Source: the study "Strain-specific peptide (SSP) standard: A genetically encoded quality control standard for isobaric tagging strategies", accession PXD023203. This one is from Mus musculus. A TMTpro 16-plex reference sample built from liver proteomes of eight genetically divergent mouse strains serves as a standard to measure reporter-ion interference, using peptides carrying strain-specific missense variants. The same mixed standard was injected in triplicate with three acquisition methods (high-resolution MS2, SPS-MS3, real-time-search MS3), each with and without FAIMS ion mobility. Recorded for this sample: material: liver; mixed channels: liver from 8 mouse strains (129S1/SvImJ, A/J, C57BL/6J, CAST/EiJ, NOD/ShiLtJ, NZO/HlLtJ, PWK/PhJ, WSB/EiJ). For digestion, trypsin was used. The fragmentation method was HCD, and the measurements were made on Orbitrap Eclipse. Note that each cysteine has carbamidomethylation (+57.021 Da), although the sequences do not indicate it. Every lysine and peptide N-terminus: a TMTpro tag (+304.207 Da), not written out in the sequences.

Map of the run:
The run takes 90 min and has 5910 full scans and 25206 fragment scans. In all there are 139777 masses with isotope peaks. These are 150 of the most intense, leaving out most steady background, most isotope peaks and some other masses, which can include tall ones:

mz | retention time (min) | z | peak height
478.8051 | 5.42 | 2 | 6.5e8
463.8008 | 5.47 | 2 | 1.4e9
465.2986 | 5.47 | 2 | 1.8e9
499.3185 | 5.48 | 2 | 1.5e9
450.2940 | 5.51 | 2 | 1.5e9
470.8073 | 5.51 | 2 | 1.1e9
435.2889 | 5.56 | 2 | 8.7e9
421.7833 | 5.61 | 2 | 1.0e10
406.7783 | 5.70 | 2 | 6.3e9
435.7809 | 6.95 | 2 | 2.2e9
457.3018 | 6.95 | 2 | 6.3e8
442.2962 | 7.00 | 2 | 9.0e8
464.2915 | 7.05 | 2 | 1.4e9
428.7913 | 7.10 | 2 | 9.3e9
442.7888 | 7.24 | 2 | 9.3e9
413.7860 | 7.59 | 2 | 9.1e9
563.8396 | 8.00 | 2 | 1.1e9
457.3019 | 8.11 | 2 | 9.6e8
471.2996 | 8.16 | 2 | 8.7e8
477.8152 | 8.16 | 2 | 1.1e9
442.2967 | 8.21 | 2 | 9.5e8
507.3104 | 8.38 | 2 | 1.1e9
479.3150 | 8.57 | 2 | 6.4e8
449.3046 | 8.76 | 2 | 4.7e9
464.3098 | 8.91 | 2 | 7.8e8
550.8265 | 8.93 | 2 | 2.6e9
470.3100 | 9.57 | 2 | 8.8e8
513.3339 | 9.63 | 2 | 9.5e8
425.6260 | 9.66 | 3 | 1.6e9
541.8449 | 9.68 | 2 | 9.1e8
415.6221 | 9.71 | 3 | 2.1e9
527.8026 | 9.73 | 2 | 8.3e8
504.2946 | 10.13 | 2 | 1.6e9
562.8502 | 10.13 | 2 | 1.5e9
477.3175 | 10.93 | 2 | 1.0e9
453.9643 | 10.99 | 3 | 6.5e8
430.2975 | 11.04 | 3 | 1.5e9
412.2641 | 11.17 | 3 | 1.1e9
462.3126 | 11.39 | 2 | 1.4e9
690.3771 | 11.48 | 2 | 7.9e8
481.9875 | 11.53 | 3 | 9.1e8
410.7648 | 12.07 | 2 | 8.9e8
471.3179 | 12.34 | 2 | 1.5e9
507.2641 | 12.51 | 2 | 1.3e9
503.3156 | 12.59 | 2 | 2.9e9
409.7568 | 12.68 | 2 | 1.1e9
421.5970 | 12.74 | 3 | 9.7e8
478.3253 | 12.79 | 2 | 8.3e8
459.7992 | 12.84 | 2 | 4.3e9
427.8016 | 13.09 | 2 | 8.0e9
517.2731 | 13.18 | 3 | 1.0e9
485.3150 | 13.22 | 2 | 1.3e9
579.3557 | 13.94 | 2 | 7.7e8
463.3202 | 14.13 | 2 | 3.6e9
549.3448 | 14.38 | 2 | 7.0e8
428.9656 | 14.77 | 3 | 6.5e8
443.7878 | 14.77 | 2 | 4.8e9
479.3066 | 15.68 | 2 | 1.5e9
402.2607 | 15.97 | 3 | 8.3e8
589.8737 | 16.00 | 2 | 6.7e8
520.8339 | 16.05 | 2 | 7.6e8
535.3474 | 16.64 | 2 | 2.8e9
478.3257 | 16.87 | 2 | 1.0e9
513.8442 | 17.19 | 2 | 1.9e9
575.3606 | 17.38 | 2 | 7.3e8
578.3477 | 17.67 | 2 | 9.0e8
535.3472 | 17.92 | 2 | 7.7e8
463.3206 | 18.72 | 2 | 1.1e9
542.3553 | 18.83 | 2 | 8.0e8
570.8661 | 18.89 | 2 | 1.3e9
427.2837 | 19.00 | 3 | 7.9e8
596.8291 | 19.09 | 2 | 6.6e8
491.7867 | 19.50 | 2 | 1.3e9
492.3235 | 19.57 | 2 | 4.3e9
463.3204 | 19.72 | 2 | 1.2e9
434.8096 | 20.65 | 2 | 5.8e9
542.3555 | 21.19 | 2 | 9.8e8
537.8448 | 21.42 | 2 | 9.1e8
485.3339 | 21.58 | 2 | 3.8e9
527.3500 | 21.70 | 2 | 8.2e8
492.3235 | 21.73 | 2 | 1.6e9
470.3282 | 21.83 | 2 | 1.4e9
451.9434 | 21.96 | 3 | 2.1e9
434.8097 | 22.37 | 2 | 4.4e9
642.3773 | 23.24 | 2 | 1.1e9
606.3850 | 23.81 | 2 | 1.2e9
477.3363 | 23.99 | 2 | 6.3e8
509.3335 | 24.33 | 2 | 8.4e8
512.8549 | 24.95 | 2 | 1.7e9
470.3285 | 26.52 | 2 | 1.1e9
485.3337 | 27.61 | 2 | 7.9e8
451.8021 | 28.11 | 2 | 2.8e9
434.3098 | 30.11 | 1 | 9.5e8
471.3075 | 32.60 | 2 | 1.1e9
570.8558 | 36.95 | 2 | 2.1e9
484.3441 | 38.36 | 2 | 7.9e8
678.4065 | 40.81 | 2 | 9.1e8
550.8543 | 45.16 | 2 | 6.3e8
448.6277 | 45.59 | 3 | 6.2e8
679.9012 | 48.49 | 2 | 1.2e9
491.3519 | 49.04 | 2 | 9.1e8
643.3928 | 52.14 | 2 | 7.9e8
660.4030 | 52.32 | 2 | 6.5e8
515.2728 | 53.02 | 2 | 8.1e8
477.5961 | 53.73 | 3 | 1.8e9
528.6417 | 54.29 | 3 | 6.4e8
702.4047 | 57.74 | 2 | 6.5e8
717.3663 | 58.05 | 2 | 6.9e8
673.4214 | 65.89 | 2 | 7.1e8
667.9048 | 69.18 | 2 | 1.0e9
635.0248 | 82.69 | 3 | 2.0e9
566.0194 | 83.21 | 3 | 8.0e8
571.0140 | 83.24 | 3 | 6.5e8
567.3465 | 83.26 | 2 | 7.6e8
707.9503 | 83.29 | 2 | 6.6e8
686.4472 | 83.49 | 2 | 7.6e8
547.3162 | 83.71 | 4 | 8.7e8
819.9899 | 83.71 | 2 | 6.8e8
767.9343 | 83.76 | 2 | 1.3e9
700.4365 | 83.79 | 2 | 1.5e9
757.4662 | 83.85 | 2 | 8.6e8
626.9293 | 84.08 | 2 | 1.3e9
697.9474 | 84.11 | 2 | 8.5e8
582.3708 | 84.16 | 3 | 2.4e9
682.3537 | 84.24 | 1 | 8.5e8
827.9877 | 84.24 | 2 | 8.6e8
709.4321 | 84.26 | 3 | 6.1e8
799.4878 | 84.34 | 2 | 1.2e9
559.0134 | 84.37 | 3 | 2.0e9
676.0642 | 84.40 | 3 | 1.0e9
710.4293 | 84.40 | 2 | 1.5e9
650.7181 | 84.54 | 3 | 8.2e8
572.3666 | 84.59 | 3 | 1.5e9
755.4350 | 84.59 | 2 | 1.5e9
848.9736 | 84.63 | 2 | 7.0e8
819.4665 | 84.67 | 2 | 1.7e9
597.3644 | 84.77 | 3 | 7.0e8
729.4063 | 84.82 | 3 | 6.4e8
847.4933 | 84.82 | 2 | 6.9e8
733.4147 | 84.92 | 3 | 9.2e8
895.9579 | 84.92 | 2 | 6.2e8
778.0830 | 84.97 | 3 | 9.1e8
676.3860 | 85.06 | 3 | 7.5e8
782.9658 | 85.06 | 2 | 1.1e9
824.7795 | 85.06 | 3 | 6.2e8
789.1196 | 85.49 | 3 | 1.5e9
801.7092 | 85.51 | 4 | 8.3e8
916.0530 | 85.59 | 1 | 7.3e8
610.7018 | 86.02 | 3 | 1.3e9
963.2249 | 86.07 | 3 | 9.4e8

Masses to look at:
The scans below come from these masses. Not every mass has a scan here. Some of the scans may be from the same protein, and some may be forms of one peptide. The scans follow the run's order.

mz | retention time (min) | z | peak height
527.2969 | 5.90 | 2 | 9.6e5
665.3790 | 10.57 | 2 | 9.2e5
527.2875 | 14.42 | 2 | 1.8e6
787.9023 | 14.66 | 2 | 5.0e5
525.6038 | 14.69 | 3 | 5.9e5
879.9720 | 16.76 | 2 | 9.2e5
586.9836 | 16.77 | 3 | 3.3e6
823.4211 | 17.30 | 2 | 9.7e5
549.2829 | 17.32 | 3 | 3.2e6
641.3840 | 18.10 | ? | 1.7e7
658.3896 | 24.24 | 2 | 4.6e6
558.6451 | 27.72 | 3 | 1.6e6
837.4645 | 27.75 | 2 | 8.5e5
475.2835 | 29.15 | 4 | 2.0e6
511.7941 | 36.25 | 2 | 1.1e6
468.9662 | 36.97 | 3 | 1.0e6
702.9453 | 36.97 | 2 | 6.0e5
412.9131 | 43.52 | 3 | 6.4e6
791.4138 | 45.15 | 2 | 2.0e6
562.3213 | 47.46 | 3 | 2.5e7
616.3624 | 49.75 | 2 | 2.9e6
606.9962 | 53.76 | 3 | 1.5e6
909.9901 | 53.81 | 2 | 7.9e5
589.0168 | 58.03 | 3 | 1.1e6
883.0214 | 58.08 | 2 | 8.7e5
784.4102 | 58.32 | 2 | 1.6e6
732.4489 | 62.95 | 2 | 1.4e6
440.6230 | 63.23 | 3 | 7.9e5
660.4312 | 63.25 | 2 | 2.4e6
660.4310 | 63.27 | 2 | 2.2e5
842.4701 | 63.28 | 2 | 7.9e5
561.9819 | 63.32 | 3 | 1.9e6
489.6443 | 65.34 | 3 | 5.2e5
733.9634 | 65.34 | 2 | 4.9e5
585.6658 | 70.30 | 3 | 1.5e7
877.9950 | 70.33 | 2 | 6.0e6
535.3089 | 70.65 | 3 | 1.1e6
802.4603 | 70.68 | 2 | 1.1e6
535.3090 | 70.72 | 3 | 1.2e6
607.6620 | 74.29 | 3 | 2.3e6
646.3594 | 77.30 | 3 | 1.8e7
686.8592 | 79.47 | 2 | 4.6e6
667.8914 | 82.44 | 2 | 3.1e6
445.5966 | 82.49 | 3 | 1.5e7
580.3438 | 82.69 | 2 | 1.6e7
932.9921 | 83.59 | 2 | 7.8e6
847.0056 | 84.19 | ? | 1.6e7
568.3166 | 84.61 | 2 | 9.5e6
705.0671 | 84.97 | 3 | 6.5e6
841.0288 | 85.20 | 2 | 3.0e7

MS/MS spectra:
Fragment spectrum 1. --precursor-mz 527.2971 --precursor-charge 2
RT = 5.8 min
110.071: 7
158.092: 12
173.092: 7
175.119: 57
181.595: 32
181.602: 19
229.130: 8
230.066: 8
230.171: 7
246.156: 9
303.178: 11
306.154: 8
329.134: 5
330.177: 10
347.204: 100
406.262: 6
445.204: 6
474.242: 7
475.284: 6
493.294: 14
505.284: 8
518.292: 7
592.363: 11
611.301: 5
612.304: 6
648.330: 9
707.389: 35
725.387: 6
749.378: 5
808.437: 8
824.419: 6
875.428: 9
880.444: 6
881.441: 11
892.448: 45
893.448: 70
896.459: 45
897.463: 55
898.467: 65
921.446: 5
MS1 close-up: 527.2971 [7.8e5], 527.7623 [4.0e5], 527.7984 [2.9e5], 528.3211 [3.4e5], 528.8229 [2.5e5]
Ranking:
1. TSVDTAR: 99%
Assigned peaks:
m/z 158.092: y1-NH3
m/z 175.119: y1
m/z 229.130: y2-NH3
m/z 246.156: y2
m/z 330.177: y3-NH3
m/z 347.204: y3
m/z 406.262: b1
m/z 445.204: y4-NH3
m/z 475.284: b2-H2O
m/z 493.294: b2
m/z 518.292: parent-H2O 2+
m/z 592.363: b3
m/z 648.330: y6
m/z 707.389: b4
m/z 808.437: b5

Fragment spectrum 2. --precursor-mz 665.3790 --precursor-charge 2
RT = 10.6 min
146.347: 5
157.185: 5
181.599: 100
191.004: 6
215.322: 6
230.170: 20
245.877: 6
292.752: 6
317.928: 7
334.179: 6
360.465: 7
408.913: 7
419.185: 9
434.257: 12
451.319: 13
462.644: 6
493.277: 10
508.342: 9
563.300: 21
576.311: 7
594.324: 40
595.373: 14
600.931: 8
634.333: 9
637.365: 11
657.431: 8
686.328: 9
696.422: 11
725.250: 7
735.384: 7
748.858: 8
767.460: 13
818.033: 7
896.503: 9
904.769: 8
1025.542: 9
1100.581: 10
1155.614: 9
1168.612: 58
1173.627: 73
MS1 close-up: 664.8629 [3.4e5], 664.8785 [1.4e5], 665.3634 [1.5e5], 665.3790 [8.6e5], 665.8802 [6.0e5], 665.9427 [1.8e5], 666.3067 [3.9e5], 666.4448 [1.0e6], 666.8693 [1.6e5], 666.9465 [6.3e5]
Ranking:
1. EEATSGK: 99%
Assigned peaks:
m/z 434.257: b1
m/z 451.319: y1
m/z 508.342: y2
m/z 563.300: b2
m/z 595.373: y3
m/z 634.333: b3
m/z 696.422: y4
m/z 735.384: b4
m/z 767.460: y5
m/z 896.503: y6

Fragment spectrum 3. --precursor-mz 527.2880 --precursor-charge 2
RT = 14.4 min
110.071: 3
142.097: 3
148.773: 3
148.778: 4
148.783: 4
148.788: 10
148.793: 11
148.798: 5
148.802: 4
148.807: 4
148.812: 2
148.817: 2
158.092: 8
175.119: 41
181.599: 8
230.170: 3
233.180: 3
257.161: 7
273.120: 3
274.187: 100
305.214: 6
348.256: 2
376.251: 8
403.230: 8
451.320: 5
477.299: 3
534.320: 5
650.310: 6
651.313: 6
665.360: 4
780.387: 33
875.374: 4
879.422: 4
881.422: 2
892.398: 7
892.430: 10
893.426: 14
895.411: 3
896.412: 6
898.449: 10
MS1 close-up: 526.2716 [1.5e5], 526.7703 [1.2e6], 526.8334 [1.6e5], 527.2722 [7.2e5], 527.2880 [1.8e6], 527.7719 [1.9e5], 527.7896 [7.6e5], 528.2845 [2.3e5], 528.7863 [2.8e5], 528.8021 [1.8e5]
Ranking:
1. ATGMDVR: 99%
Assigned peaks:
m/z 158.092: y1-NH3
m/z 175.119: y1
m/z 257.161: y2-NH3
m/z 274.187: y2
m/z 305.214: tag ion
m/z 348.256: a1
m/z 376.251: b1
m/z 477.299: b2
m/z 534.320: b3
m/z 665.360: b4
m/z 780.387: b5

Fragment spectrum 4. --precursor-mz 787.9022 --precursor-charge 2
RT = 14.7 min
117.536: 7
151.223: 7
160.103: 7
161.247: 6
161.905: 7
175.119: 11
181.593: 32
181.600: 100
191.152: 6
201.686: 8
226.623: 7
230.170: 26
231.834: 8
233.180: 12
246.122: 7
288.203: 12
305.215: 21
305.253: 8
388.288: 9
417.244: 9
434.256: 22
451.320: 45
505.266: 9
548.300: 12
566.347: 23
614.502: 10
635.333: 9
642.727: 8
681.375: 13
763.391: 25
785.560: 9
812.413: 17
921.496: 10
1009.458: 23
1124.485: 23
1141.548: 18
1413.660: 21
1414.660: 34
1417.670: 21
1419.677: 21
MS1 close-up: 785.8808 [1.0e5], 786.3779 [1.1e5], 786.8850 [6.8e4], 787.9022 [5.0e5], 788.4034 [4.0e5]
Ranking:
1. ENSQMDDK: 99%
Assigned peaks:
m/z 305.215: tag ion
m/z 434.256: b1
m/z 451.320: y1
m/z 548.300: b2
m/z 566.347: y2
m/z 635.333: b3
m/z 681.375: y3
m/z 763.391: b4
m/z 812.413: y4
m/z 1009.458: b6
m/z 1124.485: b7
m/z 1141.548: y7

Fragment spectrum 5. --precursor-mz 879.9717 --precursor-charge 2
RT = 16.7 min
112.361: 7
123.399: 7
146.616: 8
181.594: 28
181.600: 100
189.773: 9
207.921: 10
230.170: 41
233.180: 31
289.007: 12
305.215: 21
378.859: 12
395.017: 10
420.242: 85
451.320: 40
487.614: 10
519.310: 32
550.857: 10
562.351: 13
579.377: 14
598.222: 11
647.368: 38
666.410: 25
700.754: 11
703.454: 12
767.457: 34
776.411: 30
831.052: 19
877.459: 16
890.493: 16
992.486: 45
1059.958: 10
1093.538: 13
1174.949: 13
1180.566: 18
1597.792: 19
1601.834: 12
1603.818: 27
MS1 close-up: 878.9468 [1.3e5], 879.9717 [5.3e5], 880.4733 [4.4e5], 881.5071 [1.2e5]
Ranking:
1. DVQETDTSQK: 99%
Assigned peaks:
m/z 305.215: tag ion
m/z 420.242: b1
m/z 451.320: y1
m/z 519.310: b2
m/z 562.351: y2-NH3
m/z 579.377: y2
m/z 647.368: b3
m/z 666.410: y3
m/z 767.457: y4
m/z 776.411: b4
m/z 877.459: b5
m/z 992.486: b6
m/z 1093.538: b7
m/z 1180.566: b8

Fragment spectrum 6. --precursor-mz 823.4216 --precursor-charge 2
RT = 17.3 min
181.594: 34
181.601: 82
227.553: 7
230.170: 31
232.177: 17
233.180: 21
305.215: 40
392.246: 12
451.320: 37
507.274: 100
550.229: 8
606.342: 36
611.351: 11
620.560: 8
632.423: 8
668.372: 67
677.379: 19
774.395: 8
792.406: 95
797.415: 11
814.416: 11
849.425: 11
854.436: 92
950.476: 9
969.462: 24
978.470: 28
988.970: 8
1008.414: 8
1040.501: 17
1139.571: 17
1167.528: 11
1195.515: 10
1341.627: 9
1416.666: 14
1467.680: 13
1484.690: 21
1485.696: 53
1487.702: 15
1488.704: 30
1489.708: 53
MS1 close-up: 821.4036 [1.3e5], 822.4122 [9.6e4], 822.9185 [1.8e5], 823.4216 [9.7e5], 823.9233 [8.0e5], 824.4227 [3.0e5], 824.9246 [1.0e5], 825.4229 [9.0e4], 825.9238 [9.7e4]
Ranking:
1. SDVADGEGCK: 99%
Assigned peaks:
m/z 305.215: tag ion
m/z 392.246: b1
m/z 451.320: y1
m/z 507.274: b2
m/z 606.342: b3
m/z 611.351: y2
m/z 668.372: y3
m/z 677.379: b4
m/z 774.395: b5-H2O
m/z 792.406: b5
m/z 797.415: y4
m/z 814.416: parent-H2O 2+
m/z 849.425: b6
m/z 854.436: y5
m/z 950.476: a7
m/z 969.462: y6
m/z 978.470: b7
m/z 1040.501: y7
m/z 1139.571: y8
m/z 1167.528: a9
m/z 1195.515: b9

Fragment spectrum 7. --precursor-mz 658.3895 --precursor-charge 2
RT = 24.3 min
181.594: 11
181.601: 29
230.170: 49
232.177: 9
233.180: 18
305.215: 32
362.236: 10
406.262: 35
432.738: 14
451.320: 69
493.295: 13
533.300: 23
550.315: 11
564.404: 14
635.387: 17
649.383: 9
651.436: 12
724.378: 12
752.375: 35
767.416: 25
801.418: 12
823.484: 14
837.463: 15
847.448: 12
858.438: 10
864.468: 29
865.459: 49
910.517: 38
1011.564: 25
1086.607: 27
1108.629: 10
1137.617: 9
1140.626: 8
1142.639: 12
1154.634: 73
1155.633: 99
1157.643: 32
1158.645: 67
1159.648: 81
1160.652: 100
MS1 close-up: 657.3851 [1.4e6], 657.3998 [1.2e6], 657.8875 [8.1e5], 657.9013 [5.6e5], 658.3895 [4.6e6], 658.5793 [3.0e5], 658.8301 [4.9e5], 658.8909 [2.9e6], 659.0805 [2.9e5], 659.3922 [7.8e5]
Ranking:
1. TSGS[+27.9949]SIK: 85%
2. none of these: 15%
Assigned peaks:
m/z 305.215: tag ion
m/z 406.262: b1
m/z 451.320: y1
m/z 493.295: b2
m/z 550.315: b3
m/z 564.404: y2
m/z 649.383: parent-H2O 2+
m/z 651.436: y3
m/z 724.378: a5
m/z 752.375: b5
m/z 823.484: y5
m/z 837.463: a6
m/z 847.448: b6-H2O
m/z 865.459: b6
m/z 910.517: y6

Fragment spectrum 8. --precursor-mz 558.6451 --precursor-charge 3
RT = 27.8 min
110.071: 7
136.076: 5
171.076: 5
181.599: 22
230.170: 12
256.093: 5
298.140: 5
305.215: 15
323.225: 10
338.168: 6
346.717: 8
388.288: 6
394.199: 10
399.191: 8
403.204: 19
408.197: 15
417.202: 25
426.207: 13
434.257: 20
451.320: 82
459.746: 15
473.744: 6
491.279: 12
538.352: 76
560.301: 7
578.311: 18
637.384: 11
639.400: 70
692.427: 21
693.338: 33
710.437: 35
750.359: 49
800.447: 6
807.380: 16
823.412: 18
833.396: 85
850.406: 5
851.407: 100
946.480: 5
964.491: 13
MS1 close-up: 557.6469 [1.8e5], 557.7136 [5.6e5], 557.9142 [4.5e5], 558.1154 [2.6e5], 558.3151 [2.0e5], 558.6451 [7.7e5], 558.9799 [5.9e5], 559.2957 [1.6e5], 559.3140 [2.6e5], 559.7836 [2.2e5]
Ranking:
1. EGSDGTLATSK: 99%
Assigned peaks:
m/z 305.215: tag ion
m/z 346.717: y4-H2O 2+
m/z 434.257: b1
m/z 451.320: y1
m/z 491.279: b2
m/z 538.352: y2
m/z 560.301: b3-H2O
m/z 578.311: b3
m/z 639.400: y3
m/z 692.427: y4-H2O
m/z 693.338: b4
m/z 710.437: y4
m/z 750.359: b5
m/z 823.412: a6
m/z 833.396: b6-H2O
m/z 851.407: b6
m/z 946.480: b7-H2O
m/z 964.491: b7

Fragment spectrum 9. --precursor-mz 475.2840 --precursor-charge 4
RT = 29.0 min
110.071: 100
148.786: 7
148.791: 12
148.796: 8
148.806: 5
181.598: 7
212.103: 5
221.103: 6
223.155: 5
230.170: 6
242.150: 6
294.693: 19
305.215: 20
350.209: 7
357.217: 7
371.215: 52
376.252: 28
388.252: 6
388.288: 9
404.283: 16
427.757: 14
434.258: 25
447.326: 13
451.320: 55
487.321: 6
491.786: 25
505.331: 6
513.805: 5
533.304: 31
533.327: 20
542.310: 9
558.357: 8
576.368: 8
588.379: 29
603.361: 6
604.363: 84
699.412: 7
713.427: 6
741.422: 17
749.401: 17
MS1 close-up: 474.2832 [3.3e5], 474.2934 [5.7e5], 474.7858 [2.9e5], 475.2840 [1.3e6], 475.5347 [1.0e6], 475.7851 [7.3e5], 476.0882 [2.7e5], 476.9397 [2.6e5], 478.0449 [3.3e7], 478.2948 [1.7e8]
Ranking:
1. T[+27.9949]VAHIQTVQHK: 90%
Assigned peaks:
m/z 110.071: immonium H
m/z 242.150: internal IQ
m/z 294.693: y2 2+
m/z 305.215: tag ion
m/z 350.209: y3-NH3 2+
m/z 371.215: b4 2+
m/z 427.757: b5 2+
m/z 434.258: b1
m/z 451.320: y1
m/z 491.786: b6 2+
m/z 505.331: a2
m/z 513.805: y6-H2O 2+
m/z 533.304: b7-H2O 2+
m/z 533.327: b2
m/z 542.310: b7 2+
m/z 576.368: a3
m/z 588.379: y2
m/z 604.363: b3
m/z 699.412: y3-NH3
m/z 713.427: a4
m/z 741.422: b4

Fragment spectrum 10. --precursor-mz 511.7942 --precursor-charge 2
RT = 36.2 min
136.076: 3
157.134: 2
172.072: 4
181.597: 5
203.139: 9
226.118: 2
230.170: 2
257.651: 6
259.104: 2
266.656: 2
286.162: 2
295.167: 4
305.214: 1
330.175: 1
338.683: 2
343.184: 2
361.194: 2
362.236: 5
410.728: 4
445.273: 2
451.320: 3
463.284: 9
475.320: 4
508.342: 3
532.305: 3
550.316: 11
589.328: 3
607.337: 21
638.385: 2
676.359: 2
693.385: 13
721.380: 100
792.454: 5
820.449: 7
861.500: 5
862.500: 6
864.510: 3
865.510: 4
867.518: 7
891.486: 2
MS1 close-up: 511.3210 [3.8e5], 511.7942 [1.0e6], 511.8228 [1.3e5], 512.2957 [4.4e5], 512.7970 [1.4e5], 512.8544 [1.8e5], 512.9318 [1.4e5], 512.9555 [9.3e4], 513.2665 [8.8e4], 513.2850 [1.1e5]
Ranking:
1. GTSGNVAL: 99%
Assigned peaks:
m/z 172.072: internal GN
m/z 203.139: y2
m/z 259.104: internal SGN
m/z 305.214: tag ion
m/z 362.236: b1
m/z 445.273: b2-H2O
m/z 463.284: b2
m/z 532.305: b3-H2O
m/z 550.316: b3
m/z 589.328: b4-H2O
m/z 607.337: b4
m/z 693.385: a5
m/z 721.380: b5
m/z 792.454: a6
m/z 820.449: b6
m/z 891.486: b7

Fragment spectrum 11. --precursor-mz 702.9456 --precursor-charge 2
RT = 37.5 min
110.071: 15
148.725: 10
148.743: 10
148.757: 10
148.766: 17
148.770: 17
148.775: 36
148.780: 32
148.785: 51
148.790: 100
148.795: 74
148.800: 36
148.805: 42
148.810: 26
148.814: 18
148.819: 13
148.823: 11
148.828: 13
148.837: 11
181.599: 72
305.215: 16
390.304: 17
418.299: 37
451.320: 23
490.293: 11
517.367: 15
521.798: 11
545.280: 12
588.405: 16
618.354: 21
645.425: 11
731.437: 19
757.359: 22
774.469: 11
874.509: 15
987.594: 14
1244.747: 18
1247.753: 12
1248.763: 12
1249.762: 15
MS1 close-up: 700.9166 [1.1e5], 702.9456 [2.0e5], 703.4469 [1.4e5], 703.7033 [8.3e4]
Ranking:
1. ILGQTHK: 90%
Assigned peaks:
m/z 110.071: immonium H
m/z 305.215: tag ion
m/z 390.304: a1
m/z 418.299: b1
m/z 451.320: y1
m/z 588.405: b3
m/z 874.509: y5
m/z 987.594: y6

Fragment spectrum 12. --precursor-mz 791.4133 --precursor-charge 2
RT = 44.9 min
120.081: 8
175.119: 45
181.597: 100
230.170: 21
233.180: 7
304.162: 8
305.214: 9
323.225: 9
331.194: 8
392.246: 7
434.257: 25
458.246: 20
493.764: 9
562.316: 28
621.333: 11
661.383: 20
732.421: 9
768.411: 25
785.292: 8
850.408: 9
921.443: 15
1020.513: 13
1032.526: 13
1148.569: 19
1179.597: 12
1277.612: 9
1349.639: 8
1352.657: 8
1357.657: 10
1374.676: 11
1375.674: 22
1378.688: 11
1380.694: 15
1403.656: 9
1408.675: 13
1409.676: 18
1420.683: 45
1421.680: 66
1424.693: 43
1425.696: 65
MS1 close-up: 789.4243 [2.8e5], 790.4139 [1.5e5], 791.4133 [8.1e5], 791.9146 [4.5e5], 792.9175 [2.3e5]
Ranking:
1. EQVANS[+27.9949]AFVER: 85%
2. none of these: 15%
Assigned peaks:
m/z 120.081: immonium F
m/z 175.119: y1
m/z 304.162: y2
m/z 305.214: tag ion
m/z 434.257: b1
m/z 562.316: b2
m/z 621.333: y5
m/z 661.383: b3
m/z 732.421: b4
m/z 850.408: y7
m/z 921.443: y8
m/z 1020.513: y9
m/z 1032.526: b7
m/z 1148.569: y10
m/z 1179.597: b8

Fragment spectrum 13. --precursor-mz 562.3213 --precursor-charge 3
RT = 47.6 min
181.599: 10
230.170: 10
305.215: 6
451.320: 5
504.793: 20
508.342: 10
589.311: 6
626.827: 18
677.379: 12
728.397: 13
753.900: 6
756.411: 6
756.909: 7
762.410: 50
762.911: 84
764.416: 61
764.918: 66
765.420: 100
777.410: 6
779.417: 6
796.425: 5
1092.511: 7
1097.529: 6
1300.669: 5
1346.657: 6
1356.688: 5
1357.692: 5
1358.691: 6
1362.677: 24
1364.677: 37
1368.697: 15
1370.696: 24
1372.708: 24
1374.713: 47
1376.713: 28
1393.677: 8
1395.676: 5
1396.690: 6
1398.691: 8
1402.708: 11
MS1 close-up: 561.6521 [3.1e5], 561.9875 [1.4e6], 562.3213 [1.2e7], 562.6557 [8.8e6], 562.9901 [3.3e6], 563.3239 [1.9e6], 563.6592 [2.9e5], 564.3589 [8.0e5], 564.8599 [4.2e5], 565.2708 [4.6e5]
Ranking:
1. GVSEIVHEGK plus a sodium ion in place of a proton (+21.982 Da), site not determined: 40%
2. none of these: 60%
Assigned peaks:
m/z 305.215: tag ion
m/z 451.320: y1
m/z 504.793: y6 2+
m/z 508.342: y2
m/z 589.311: b8 2+
m/z 677.379: b4
m/z 796.425: y4

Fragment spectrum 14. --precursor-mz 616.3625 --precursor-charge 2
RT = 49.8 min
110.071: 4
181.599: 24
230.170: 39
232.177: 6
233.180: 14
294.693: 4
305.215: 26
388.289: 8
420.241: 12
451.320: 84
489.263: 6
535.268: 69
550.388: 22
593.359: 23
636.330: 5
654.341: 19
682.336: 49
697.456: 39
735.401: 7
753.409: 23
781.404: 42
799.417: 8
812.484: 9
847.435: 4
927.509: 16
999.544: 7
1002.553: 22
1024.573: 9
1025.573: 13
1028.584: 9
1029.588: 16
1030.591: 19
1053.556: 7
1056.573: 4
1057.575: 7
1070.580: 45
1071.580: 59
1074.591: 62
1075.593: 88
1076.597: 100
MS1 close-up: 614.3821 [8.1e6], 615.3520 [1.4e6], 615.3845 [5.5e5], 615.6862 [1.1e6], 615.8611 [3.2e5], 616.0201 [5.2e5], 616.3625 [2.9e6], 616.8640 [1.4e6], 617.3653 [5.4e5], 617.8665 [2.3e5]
Ranking: no reliable match

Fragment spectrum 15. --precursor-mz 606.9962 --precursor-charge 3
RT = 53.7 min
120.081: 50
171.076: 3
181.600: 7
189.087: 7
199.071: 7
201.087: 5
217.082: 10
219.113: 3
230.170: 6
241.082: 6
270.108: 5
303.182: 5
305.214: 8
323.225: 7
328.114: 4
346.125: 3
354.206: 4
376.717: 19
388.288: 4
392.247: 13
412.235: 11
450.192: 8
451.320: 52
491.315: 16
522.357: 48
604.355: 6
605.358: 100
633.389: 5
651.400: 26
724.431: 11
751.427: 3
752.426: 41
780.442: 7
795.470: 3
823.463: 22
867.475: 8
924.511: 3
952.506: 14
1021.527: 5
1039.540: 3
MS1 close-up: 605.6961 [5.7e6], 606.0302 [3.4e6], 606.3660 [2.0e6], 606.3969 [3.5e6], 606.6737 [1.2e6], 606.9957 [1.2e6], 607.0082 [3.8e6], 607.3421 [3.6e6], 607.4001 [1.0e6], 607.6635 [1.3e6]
Ranking:
1. SVNFAESEEAK: 99%
Assigned peaks:
m/z 120.081: immonium F
m/z 189.087: internal ES-CO
m/z 199.071: internal ES-H2O
m/z 201.087: internal AE
m/z 217.082: internal ES
m/z 219.113: internal FA
m/z 305.214: tag ion
m/z 328.114: internal ESE-H2O
m/z 346.125: internal ESE
m/z 392.247: b1
m/z 451.320: y1
m/z 491.315: b2
m/z 522.357: y2
m/z 605.358: b3
m/z 633.389: y3-H2O
m/z 651.400: y3
m/z 724.431: a4
m/z 752.426: b4
m/z 780.442: y4
m/z 795.470: a5
m/z 823.463: b5
m/z 867.475: y5
m/z 924.511: a6
m/z 952.506: b6
m/z 1021.527: b7-H2O
m/z 1039.540: b7

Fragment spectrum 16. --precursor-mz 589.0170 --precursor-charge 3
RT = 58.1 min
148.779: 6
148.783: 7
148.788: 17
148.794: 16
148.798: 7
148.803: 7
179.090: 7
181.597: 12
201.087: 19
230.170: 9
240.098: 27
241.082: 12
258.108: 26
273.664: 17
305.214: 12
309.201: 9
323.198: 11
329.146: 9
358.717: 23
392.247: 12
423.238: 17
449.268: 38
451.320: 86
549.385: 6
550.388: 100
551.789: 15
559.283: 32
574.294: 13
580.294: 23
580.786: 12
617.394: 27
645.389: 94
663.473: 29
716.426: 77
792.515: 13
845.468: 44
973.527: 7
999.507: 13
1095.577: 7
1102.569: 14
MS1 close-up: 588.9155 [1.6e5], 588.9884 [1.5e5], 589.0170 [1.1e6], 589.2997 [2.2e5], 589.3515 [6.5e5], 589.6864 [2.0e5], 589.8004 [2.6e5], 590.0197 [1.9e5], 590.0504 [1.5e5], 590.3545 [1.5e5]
Ranking:
1. SGPVAEQEIVK: 99%
Assigned peaks:
m/z 201.087: internal AE
m/z 240.098: internal EQ-H2O
m/z 258.108: internal EQ
m/z 305.214: tag ion
m/z 329.146: internal AEQ
m/z 392.247: b1
m/z 449.268: b2
m/z 451.320: y1
m/z 550.388: y2
m/z 617.394: a4
m/z 645.389: b4
m/z 663.473: y3
m/z 716.426: b5
m/z 792.515: y4
m/z 845.468: b6
m/z 973.527: b7
m/z 1102.569: b8

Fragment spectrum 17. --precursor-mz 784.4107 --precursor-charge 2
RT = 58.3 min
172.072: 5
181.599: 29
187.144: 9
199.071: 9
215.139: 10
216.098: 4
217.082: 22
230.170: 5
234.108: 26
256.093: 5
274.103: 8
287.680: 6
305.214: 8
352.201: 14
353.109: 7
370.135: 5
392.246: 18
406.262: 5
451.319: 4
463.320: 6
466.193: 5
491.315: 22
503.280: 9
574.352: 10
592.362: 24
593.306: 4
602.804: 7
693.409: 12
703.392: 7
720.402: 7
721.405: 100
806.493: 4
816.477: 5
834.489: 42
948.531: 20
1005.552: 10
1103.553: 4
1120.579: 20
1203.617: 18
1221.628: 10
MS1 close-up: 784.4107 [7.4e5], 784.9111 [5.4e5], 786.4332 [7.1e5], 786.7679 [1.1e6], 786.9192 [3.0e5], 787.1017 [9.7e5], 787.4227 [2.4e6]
Ranking:
1. SVTELNGDTITN: 99%
Assigned peaks:
m/z 172.072: internal NG
m/z 187.144: internal TI-CO
m/z 215.139: internal TI
m/z 216.098: y2-H2O
m/z 217.082: y2-NH3
m/z 234.108: y2
m/z 256.093: internal GDT-H2O
m/z 274.103: internal GDT
m/z 305.214: tag ion
m/z 392.246: b1
m/z 463.320: a2
m/z 491.315: b2
m/z 574.352: b3-H2O
m/z 592.362: b3
m/z 693.409: a4
m/z 703.392: b4-H2O
m/z 721.405: b4
m/z 806.493: a5
m/z 816.477: b5-H2O
m/z 834.489: b5
m/z 948.531: b6
m/z 1005.552: b7
m/z 1103.553: b8-NH3
m/z 1120.579: b8
m/z 1203.617: b9-H2O
m/z 1221.628: b9

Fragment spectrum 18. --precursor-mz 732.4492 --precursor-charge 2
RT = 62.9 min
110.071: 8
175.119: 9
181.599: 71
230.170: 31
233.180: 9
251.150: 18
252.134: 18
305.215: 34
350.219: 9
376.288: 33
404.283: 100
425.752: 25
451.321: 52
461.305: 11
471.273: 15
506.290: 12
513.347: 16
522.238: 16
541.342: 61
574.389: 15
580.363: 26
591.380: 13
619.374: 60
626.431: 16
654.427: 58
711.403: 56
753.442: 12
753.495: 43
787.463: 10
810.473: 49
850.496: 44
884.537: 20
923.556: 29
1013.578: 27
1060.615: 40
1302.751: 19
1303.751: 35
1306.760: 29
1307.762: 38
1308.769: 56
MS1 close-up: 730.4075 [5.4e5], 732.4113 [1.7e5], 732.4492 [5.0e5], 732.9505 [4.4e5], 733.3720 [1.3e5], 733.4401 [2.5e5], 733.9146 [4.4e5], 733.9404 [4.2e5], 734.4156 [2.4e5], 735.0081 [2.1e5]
Ranking:
1. VHLVMEK: 99%
Assigned peaks:
m/z 110.071: immonium H
m/z 251.150: internal HL
m/z 305.215: tag ion
m/z 350.219: internal HLV
m/z 376.288: a1
m/z 404.283: b1
m/z 451.321: y1
m/z 513.347: a2
m/z 541.342: b2
m/z 580.363: y2
m/z 626.431: a3
m/z 654.427: b3
m/z 711.403: y3
m/z 753.495: b4
m/z 810.473: y4
m/z 884.537: b5
m/z 923.556: y5
m/z 1013.578: b6
m/z 1060.615: y6

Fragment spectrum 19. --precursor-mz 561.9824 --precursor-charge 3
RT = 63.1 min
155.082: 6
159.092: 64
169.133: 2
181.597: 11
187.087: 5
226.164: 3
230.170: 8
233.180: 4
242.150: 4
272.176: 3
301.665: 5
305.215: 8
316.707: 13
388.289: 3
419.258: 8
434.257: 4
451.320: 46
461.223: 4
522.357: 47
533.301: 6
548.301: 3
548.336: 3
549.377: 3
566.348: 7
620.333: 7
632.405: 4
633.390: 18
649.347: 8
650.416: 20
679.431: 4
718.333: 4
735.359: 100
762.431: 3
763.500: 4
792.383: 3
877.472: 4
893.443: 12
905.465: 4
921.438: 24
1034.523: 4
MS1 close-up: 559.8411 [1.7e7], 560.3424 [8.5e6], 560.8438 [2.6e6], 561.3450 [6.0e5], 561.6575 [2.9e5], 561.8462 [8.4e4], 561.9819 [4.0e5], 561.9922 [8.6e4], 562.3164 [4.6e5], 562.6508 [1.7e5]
Ranking:
1. NNSDWLQAK: 99%
Assigned peaks:
m/z 159.092: immonium W
m/z 226.164: y1 2+
m/z 242.150: internal LQ
m/z 305.215: tag ion
m/z 419.258: b1
m/z 451.320: y1
m/z 522.357: y2
m/z 533.301: b2
m/z 620.333: b3
m/z 632.405: y3-H2O
m/z 633.390: y3-NH3
m/z 650.416: y3
m/z 718.333: b4-NH3
m/z 735.359: b4
m/z 763.500: y4
m/z 893.443: a5
m/z 921.438: b5
m/z 1034.523: b6

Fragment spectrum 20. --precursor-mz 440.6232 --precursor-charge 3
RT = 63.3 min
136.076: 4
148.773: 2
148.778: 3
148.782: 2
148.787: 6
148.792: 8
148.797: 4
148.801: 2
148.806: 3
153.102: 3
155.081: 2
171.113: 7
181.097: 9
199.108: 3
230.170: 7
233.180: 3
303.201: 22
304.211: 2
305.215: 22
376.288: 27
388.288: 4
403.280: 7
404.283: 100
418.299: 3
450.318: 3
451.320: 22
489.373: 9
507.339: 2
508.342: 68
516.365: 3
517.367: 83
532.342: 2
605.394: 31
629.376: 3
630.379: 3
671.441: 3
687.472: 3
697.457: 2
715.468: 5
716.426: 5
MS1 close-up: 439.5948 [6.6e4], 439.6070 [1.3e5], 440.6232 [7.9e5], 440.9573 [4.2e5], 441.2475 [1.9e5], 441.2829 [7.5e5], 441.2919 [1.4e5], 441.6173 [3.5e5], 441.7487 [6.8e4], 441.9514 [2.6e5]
Ranking:
1. VIPTPGK: 98%
Assigned peaks:
m/z 155.081: internal PG
m/z 171.113: internal PT-CO
m/z 181.097: internal PT-H2O
m/z 199.108: internal PT
m/z 303.201: y3 2+
m/z 305.215: tag ion
m/z 376.288: a1
m/z 404.283: b1
m/z 451.320: y1
m/z 489.373: a2
m/z 508.342: y2
m/z 517.367: b2
m/z 605.394: y3
m/z 687.472: a4
m/z 697.457: b4-H2O
m/z 715.468: b4

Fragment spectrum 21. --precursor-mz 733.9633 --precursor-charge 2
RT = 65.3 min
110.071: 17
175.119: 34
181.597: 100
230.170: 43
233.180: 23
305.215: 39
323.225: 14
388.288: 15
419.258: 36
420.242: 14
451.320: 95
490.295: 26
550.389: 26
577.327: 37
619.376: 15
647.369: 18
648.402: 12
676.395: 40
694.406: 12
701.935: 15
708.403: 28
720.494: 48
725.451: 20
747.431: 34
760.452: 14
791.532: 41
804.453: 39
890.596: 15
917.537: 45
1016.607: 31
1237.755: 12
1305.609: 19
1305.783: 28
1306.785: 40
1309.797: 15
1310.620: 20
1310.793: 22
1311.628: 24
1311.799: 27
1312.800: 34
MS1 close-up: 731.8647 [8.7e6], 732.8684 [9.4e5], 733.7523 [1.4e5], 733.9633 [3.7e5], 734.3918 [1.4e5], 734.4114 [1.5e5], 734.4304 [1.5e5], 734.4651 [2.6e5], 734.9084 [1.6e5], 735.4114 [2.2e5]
Ranking:
1. NASVAGLVK: 99%
Assigned peaks:
m/z 305.215: tag ion
m/z 419.258: b1
m/z 451.320: y1
m/z 490.295: b2
m/z 550.389: y2
m/z 577.327: b3
m/z 648.402: a4
m/z 676.395: b4
m/z 720.494: y4
m/z 725.451: parent-NH3 2+
m/z 747.431: b5
m/z 791.532: y5
m/z 804.453: b6
m/z 890.596: y6
m/z 917.537: b7
m/z 1016.607: b8

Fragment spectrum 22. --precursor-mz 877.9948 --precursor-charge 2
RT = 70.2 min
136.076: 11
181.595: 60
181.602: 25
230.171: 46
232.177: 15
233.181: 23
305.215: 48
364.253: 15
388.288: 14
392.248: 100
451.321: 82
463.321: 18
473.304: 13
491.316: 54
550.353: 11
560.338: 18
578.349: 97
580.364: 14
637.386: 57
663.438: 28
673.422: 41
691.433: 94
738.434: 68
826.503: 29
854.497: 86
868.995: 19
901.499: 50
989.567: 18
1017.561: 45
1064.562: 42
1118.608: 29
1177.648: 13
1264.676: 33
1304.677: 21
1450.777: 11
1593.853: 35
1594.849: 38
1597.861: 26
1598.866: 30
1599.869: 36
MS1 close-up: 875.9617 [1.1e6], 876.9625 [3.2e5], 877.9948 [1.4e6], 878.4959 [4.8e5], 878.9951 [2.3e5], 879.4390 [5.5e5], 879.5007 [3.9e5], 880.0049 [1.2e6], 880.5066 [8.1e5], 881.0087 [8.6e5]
Ranking:
1. SVSLYYTGEK: 99%
Assigned peaks:
m/z 136.076: immonium Y
m/z 305.215: tag ion
m/z 364.253: a1
m/z 392.248: b1
m/z 451.321: y1
m/z 463.321: a2
m/z 473.304: b2-H2O
m/z 491.316: b2
m/z 550.353: a3
m/z 560.338: b3-H2O
m/z 578.349: b3
m/z 580.364: y2
m/z 637.386: y3
m/z 663.438: a4
m/z 673.422: b4-H2O
m/z 691.433: b4
m/z 738.434: y4
m/z 826.503: a5
m/z 854.497: b5
m/z 868.995: parent-H2O 2+
m/z 901.499: y5
m/z 989.567: a6
m/z 1017.561: b6
m/z 1064.562: y6
m/z 1118.608: b7
m/z 1177.648: y7
m/z 1264.676: y8
m/z 1304.677: b9

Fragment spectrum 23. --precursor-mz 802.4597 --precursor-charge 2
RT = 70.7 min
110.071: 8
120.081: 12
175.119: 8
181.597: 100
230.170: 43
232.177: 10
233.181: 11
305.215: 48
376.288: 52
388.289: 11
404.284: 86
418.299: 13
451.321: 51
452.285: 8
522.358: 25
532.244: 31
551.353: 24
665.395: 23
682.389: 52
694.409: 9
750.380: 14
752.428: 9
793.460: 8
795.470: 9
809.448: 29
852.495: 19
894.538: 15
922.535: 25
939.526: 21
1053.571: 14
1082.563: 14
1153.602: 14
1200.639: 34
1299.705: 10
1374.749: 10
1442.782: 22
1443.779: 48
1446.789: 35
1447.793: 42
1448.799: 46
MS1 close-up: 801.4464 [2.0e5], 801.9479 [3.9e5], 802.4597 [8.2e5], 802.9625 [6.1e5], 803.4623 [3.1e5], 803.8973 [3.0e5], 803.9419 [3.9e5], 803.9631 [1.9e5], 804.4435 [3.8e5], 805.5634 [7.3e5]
Ranking:
1. VFNSGICAK: 99%
Assigned peaks:
m/z 120.081: immonium F
m/z 305.215: tag ion
m/z 376.288: a1
m/z 404.284: b1
m/z 451.321: y1
m/z 522.358: y2
m/z 551.353: b2
m/z 665.395: b3
m/z 682.389: y3
m/z 752.428: b4
m/z 793.460: parent-H2O 2+
m/z 795.470: y4
m/z 809.448: b5
m/z 852.495: y5
m/z 894.538: a6
m/z 922.535: b6
m/z 939.526: y6
m/z 1053.571: y7
m/z 1082.563: b7
m/z 1153.602: b8
m/z 1200.639: y8

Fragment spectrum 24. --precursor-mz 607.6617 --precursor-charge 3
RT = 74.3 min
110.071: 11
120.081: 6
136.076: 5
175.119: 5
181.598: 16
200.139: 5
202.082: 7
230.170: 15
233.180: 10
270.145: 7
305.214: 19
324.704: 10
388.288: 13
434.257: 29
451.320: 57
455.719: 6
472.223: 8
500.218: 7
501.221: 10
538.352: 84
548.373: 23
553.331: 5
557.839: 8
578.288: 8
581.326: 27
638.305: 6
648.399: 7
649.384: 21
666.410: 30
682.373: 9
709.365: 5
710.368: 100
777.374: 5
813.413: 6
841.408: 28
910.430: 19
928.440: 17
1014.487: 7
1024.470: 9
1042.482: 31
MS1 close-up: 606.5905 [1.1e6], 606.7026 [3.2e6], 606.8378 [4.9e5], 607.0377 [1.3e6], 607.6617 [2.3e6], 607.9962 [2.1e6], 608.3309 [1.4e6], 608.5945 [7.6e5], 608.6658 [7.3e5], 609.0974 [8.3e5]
Ranking:
1. EFEMSNLQSK: 99%
Assigned peaks:
m/z 120.081: immonium F
m/z 202.082: internal SN
m/z 305.214: tag ion
m/z 324.704: y3-H2O 2+
m/z 434.257: b1
m/z 451.320: y1
m/z 538.352: y2
m/z 553.331: a2
m/z 581.326: b2
m/z 648.399: y3-H2O
m/z 649.384: y3-NH3
m/z 666.410: y3
m/z 682.373: a3
m/z 710.368: b3
m/z 813.413: a4
m/z 841.408: b4
m/z 910.430: b5-H2O
m/z 928.440: b5
m/z 1014.487: a6
m/z 1024.470: b6-H2O
m/z 1042.482: b6

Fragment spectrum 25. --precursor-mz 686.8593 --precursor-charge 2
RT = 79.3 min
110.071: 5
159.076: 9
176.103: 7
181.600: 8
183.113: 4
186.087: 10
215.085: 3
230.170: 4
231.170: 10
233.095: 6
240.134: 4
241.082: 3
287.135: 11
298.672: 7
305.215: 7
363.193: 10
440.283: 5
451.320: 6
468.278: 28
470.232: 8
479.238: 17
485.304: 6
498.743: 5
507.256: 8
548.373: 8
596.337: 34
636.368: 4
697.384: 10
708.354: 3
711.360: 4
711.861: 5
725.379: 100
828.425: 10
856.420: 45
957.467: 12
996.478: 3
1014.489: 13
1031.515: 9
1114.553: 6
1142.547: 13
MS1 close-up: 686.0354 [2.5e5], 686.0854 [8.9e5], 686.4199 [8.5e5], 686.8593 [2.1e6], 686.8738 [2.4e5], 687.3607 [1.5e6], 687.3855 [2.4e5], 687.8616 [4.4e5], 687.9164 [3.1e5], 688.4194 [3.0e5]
Ranking:
1. YQEMTGQVL: 99%
Assigned peaks:
m/z 159.076: internal TG
m/z 186.087: internal GQ
m/z 215.085: internal MT-H2O
m/z 231.170: y2
m/z 233.095: internal MT
m/z 287.135: internal TGQ
m/z 305.215: tag ion
m/z 440.283: a1
m/z 468.278: b1
m/z 596.337: b2
m/z 697.384: a3
m/z 708.354: b3-NH3
m/z 725.379: b3
m/z 828.425: a4
m/z 856.420: b4
m/z 957.467: b5
m/z 996.478: b6-H2O
m/z 1014.489: b6
m/z 1114.553: a7
m/z 1142.547: b7

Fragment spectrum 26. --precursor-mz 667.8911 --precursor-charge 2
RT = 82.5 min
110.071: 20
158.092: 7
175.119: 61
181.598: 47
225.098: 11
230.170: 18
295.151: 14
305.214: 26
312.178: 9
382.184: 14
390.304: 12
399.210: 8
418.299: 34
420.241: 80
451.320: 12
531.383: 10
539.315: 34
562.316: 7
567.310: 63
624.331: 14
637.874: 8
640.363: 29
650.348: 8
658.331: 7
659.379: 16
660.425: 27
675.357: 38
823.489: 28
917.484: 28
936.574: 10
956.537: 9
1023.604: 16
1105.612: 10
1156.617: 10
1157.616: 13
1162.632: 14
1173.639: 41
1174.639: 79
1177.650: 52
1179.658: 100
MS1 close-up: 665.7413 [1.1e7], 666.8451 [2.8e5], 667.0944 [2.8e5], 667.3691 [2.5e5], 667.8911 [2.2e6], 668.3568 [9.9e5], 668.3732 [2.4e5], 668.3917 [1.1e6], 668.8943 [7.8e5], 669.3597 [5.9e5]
Ranking:
1. ILEYISHR: 99%
Assigned peaks:
m/z 110.071: immonium H
m/z 158.092: y1-NH3
m/z 175.119: y1
m/z 295.151: y2-NH3
m/z 305.214: tag ion
m/z 312.178: y2
m/z 382.184: y3-NH3
m/z 390.304: a1
m/z 399.210: y3
m/z 418.299: b1
m/z 531.383: b2
m/z 658.331: y5-NH3
m/z 659.379: parent-NH3 2+
m/z 660.425: b3
m/z 675.357: y5
m/z 823.489: b4
m/z 917.484: y7
m/z 936.574: b5
m/z 1023.604: b6

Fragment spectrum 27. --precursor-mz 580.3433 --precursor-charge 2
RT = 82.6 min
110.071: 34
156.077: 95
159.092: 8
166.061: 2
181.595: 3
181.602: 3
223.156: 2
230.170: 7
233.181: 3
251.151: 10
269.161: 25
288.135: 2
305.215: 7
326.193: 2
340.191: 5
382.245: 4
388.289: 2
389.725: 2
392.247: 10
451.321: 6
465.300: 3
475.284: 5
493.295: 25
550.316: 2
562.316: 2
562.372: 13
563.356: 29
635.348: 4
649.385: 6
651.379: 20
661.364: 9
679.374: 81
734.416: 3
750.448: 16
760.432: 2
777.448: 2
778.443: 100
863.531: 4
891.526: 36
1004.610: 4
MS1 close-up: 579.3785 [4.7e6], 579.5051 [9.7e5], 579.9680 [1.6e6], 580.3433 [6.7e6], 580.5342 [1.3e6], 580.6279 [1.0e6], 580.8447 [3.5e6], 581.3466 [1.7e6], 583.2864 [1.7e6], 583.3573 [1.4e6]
Ranking:
1. STWVILH: 99%
Assigned peaks:
m/z 110.071: immonium H
m/z 156.077: y1
m/z 159.092: immonium W
m/z 251.151: y2-H2O
m/z 269.161: y2
m/z 288.135: internal TW
m/z 305.215: tag ion
m/z 382.245: y3
m/z 392.247: b1
m/z 465.300: a2
m/z 475.284: b2-H2O
m/z 493.295: b2
m/z 651.379: a3
m/z 661.364: b3-H2O
m/z 679.374: b3
m/z 750.448: a4
m/z 760.432: b4-H2O
m/z 778.443: b4
m/z 863.531: a5
m/z 891.526: b5
m/z 1004.610: b6

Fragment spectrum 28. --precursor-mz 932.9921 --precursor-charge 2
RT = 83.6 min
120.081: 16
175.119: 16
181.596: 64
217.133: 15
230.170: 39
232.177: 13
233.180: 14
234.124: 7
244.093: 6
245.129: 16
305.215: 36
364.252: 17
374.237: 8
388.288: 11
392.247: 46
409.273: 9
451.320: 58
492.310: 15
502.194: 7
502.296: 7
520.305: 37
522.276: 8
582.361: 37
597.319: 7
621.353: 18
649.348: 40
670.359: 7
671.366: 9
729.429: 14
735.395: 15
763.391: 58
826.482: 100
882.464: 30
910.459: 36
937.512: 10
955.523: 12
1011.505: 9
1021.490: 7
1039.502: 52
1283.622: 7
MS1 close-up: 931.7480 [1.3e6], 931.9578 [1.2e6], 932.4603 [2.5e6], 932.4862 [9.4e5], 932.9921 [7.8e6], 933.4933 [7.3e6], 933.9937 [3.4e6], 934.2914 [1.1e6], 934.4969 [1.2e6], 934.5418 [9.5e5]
Ranking:
1. SQENFEPFMK: 99%
Assigned peaks:
m/z 120.081: immonium F
m/z 217.133: internal PF-CO
m/z 244.093: internal EN
m/z 245.129: internal PF
m/z 305.215: tag ion
m/z 364.252: a1
m/z 392.247: b1
m/z 451.320: y1
m/z 492.310: a2
m/z 502.296: b2-H2O
m/z 520.305: b2
m/z 582.361: y2
m/z 621.353: a3
m/z 649.348: b3
m/z 729.429: y3
m/z 735.395: a4
m/z 763.391: b4
m/z 826.482: y4
m/z 882.464: a5
m/z 910.459: b5
m/z 937.512: y5-H2O
m/z 955.523: y5
m/z 1011.505: a6
m/z 1021.490: b6-H2O
m/z 1039.502: b6
m/z 1283.622: b8

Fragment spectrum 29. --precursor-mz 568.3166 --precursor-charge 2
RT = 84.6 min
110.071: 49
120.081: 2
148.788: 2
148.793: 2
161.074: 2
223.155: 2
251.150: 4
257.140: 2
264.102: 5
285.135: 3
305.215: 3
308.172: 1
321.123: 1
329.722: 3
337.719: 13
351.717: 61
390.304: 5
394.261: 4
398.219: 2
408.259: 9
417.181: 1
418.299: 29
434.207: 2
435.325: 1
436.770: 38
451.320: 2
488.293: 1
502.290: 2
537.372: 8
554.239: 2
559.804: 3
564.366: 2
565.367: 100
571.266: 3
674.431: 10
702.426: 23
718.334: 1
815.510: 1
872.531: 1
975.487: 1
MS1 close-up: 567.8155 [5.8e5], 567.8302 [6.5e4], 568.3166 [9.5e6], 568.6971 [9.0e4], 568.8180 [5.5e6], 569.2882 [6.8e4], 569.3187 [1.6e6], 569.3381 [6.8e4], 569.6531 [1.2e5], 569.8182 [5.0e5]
Ranking:
1. LFHLGMN: 99%
Assigned peaks:
m/z 110.071: immonium H
m/z 120.081: immonium F
m/z 223.155: internal HL-CO
m/z 251.150: internal HL
m/z 257.140: internal FH-CO
m/z 264.102: y2
m/z 285.135: internal FH
m/z 305.215: tag ion
m/z 308.172: internal HLG
m/z 321.123: y3
m/z 390.304: a1
m/z 398.219: internal FHL
m/z 408.259: b4 2+
m/z 417.181: y4-NH3
m/z 418.299: b1
m/z 434.207: y4
m/z 436.770: b5 2+
m/z 502.290: b6 2+
m/z 537.372: a2
m/z 554.239: y5-NH3
m/z 559.804: parent-NH3 2+
m/z 565.367: b2
m/z 571.266: y5
m/z 674.431: a3
m/z 702.426: b3
m/z 718.334: y6
m/z 815.510: b4
m/z 872.531: b5

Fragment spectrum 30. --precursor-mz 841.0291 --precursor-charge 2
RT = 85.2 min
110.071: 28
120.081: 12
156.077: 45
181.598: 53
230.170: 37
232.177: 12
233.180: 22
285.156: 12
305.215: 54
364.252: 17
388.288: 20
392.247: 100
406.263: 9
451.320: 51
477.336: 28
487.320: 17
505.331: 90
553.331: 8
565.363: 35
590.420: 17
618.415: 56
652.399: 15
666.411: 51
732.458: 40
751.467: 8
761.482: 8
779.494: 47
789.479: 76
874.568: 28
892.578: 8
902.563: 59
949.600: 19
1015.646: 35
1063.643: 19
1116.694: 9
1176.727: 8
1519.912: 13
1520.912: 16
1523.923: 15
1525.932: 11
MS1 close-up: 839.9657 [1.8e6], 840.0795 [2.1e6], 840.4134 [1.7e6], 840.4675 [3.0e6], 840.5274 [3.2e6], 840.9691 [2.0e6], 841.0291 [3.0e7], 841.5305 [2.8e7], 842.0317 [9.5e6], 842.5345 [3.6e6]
Ranking:
1. SLINGILTNK: 99%
Assigned peaks:
m/z 285.156: internal ING
m/z 305.215: tag ion
m/z 364.252: a1
m/z 392.247: b1
m/z 451.320: y1
m/z 477.336: a2
m/z 487.320: b2-H2O
m/z 505.331: b2
m/z 565.363: y2
m/z 590.420: a3
m/z 618.415: b3
m/z 666.411: y3
m/z 732.458: b4
m/z 761.482: y4-H2O
m/z 779.494: y4
m/z 789.479: b5
m/z 874.568: y5-H2O
m/z 892.578: y5
m/z 902.563: b6
m/z 949.600: y6
m/z 1015.646: b7
m/z 1063.643: y7
m/z 1116.694: b8
m/z 1176.727: y8

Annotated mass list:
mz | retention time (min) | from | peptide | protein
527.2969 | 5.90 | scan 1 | TSVDTAR | Lonp2
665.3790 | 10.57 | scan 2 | EEATSGK | Myh1 (or a close relative)
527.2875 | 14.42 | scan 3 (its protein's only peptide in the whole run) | ATGMDVR | Casp7 (rests on one peptide)
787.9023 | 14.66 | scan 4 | ENSQMDDK | Vps35
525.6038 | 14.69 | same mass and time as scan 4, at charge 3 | ENSQMDDK | Vps35
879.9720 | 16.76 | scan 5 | DVQETDTSQK | Serpina1a (or a close relative)
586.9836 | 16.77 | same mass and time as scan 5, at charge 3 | DVQETDTSQK | Serpina1a (or a close relative)
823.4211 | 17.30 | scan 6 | SDVADGEGCK | Lonp2
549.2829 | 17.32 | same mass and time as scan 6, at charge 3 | SDVADGEGCK | Lonp2
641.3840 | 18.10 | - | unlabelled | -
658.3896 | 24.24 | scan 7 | TSGS[+27.9949]SIK | Atp5f1e
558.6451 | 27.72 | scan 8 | EGSDGTLATSK | Srpra
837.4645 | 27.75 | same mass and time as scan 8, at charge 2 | EGSDGTLATSK | Srpra
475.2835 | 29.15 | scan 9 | T[+27.9949]VAHIQTVQHK | Acadl
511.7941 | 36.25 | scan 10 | GTSGNVAL | Tmt1b
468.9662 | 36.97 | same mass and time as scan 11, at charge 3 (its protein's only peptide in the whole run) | ILGQTHK | G6pc1 (rests on one peptide)
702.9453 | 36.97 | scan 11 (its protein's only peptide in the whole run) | ILGQTHK | G6pc1 (rests on one peptide)
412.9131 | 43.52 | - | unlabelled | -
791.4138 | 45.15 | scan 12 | EQVANS[+27.9949]AFVER | Hsp90ab1
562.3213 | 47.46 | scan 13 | GVSEIVHEGK and a sodium ion in place of a proton (+21.982 Da), position not fixed by the fragments (only a guess) | Fabp1, if the peptide is right
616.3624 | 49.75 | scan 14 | unlabelled | -
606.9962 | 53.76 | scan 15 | SVNFAESEEAK | Serpina1a (or a close relative)
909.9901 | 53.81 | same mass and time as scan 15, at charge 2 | SVNFAESEEAK | Serpina1a (or a close relative)
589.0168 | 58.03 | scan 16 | SGPVAEQEIVK | Inmt
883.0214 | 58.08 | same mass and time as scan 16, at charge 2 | SGPVAEQEIVK | Inmt
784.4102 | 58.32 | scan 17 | SVTELNGDTITN | Fabp1
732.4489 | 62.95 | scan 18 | VHLVMEK | Phyh
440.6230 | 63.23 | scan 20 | VIPTPGK | Ncl (or a close relative)
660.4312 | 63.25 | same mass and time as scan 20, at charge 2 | VIPTPGK | Ncl (or a close relative)
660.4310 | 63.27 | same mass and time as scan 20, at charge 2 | VIPTPGK | Ncl (or a close relative)
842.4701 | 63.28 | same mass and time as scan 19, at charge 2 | NNSDWLQAK | Nudt12
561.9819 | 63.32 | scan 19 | NNSDWLQAK | Nudt12
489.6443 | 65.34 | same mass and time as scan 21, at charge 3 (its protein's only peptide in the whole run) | NASVAGLVK | Fadd (rests on one peptide)
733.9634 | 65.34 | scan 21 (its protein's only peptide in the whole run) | NASVAGLVK | Fadd (rests on one peptide)
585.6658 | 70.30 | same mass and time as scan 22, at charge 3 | SVSLYYTGEK | Ncl
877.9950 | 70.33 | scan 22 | SVSLYYTGEK | Ncl
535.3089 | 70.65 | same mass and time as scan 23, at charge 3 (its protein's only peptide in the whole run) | VFNSGICAK | Gimap4 (rests on one peptide)
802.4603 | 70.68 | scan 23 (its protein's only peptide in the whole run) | VFNSGICAK | Gimap4 (rests on one peptide)
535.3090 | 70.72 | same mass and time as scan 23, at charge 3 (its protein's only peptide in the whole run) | VFNSGICAK | Gimap4 (rests on one peptide)
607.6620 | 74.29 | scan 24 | EFEMSNLQSK | Myh1 (or a close relative)
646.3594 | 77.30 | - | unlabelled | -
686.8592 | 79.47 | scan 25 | YQEMTGQVL | Thrsp
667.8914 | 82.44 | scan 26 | ILEYISHR | Lactb2
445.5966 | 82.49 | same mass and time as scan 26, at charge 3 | ILEYISHR | Lactb2
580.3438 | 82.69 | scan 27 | STWVILH | Cyb5a
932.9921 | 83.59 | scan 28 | SQENFEPFMK | Fabp1
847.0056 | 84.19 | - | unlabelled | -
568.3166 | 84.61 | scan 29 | LFHLGMN | Sqor
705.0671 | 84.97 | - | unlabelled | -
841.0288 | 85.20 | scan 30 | SLINGILTNK | Hsd17b13

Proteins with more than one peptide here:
- Scans 1 and 6: 2 peptides of Lon protease homolog 2, peroxisomal (Lonp2, Q9DBN5). These scans cover residues 31-37 and 592-601 of its 852 residues.
- Scans 2 and 24: 2 peptides of Myosin-1 (Myh1, Q5SX40). These scans cover residues 208-214 and 1091-1100 of its 1942 residues. Each could also come from a close relative.
- Scans 5 and 15: 2 peptides of Alpha-1-antitrypsin 1-1 (Serpina1a, P07758). These scans cover residues 26-35 and 162-172 of its 413 residues. Each could also come from a close relative.
- Scans 17 and 28: 2 peptides of Fatty acid-binding protein, liver (Fabp1, P12710). These scans cover residues 11-20 and 100-111 of its 127 residues. Scan 13 may belong here too.
- Scans 20 and 22: 2 peptides of Nucleolin (Ncl, P09405). These scans cover residues 103-109 and 460-469 of its 707 residues. 1 of the peptides could also come from a close relative.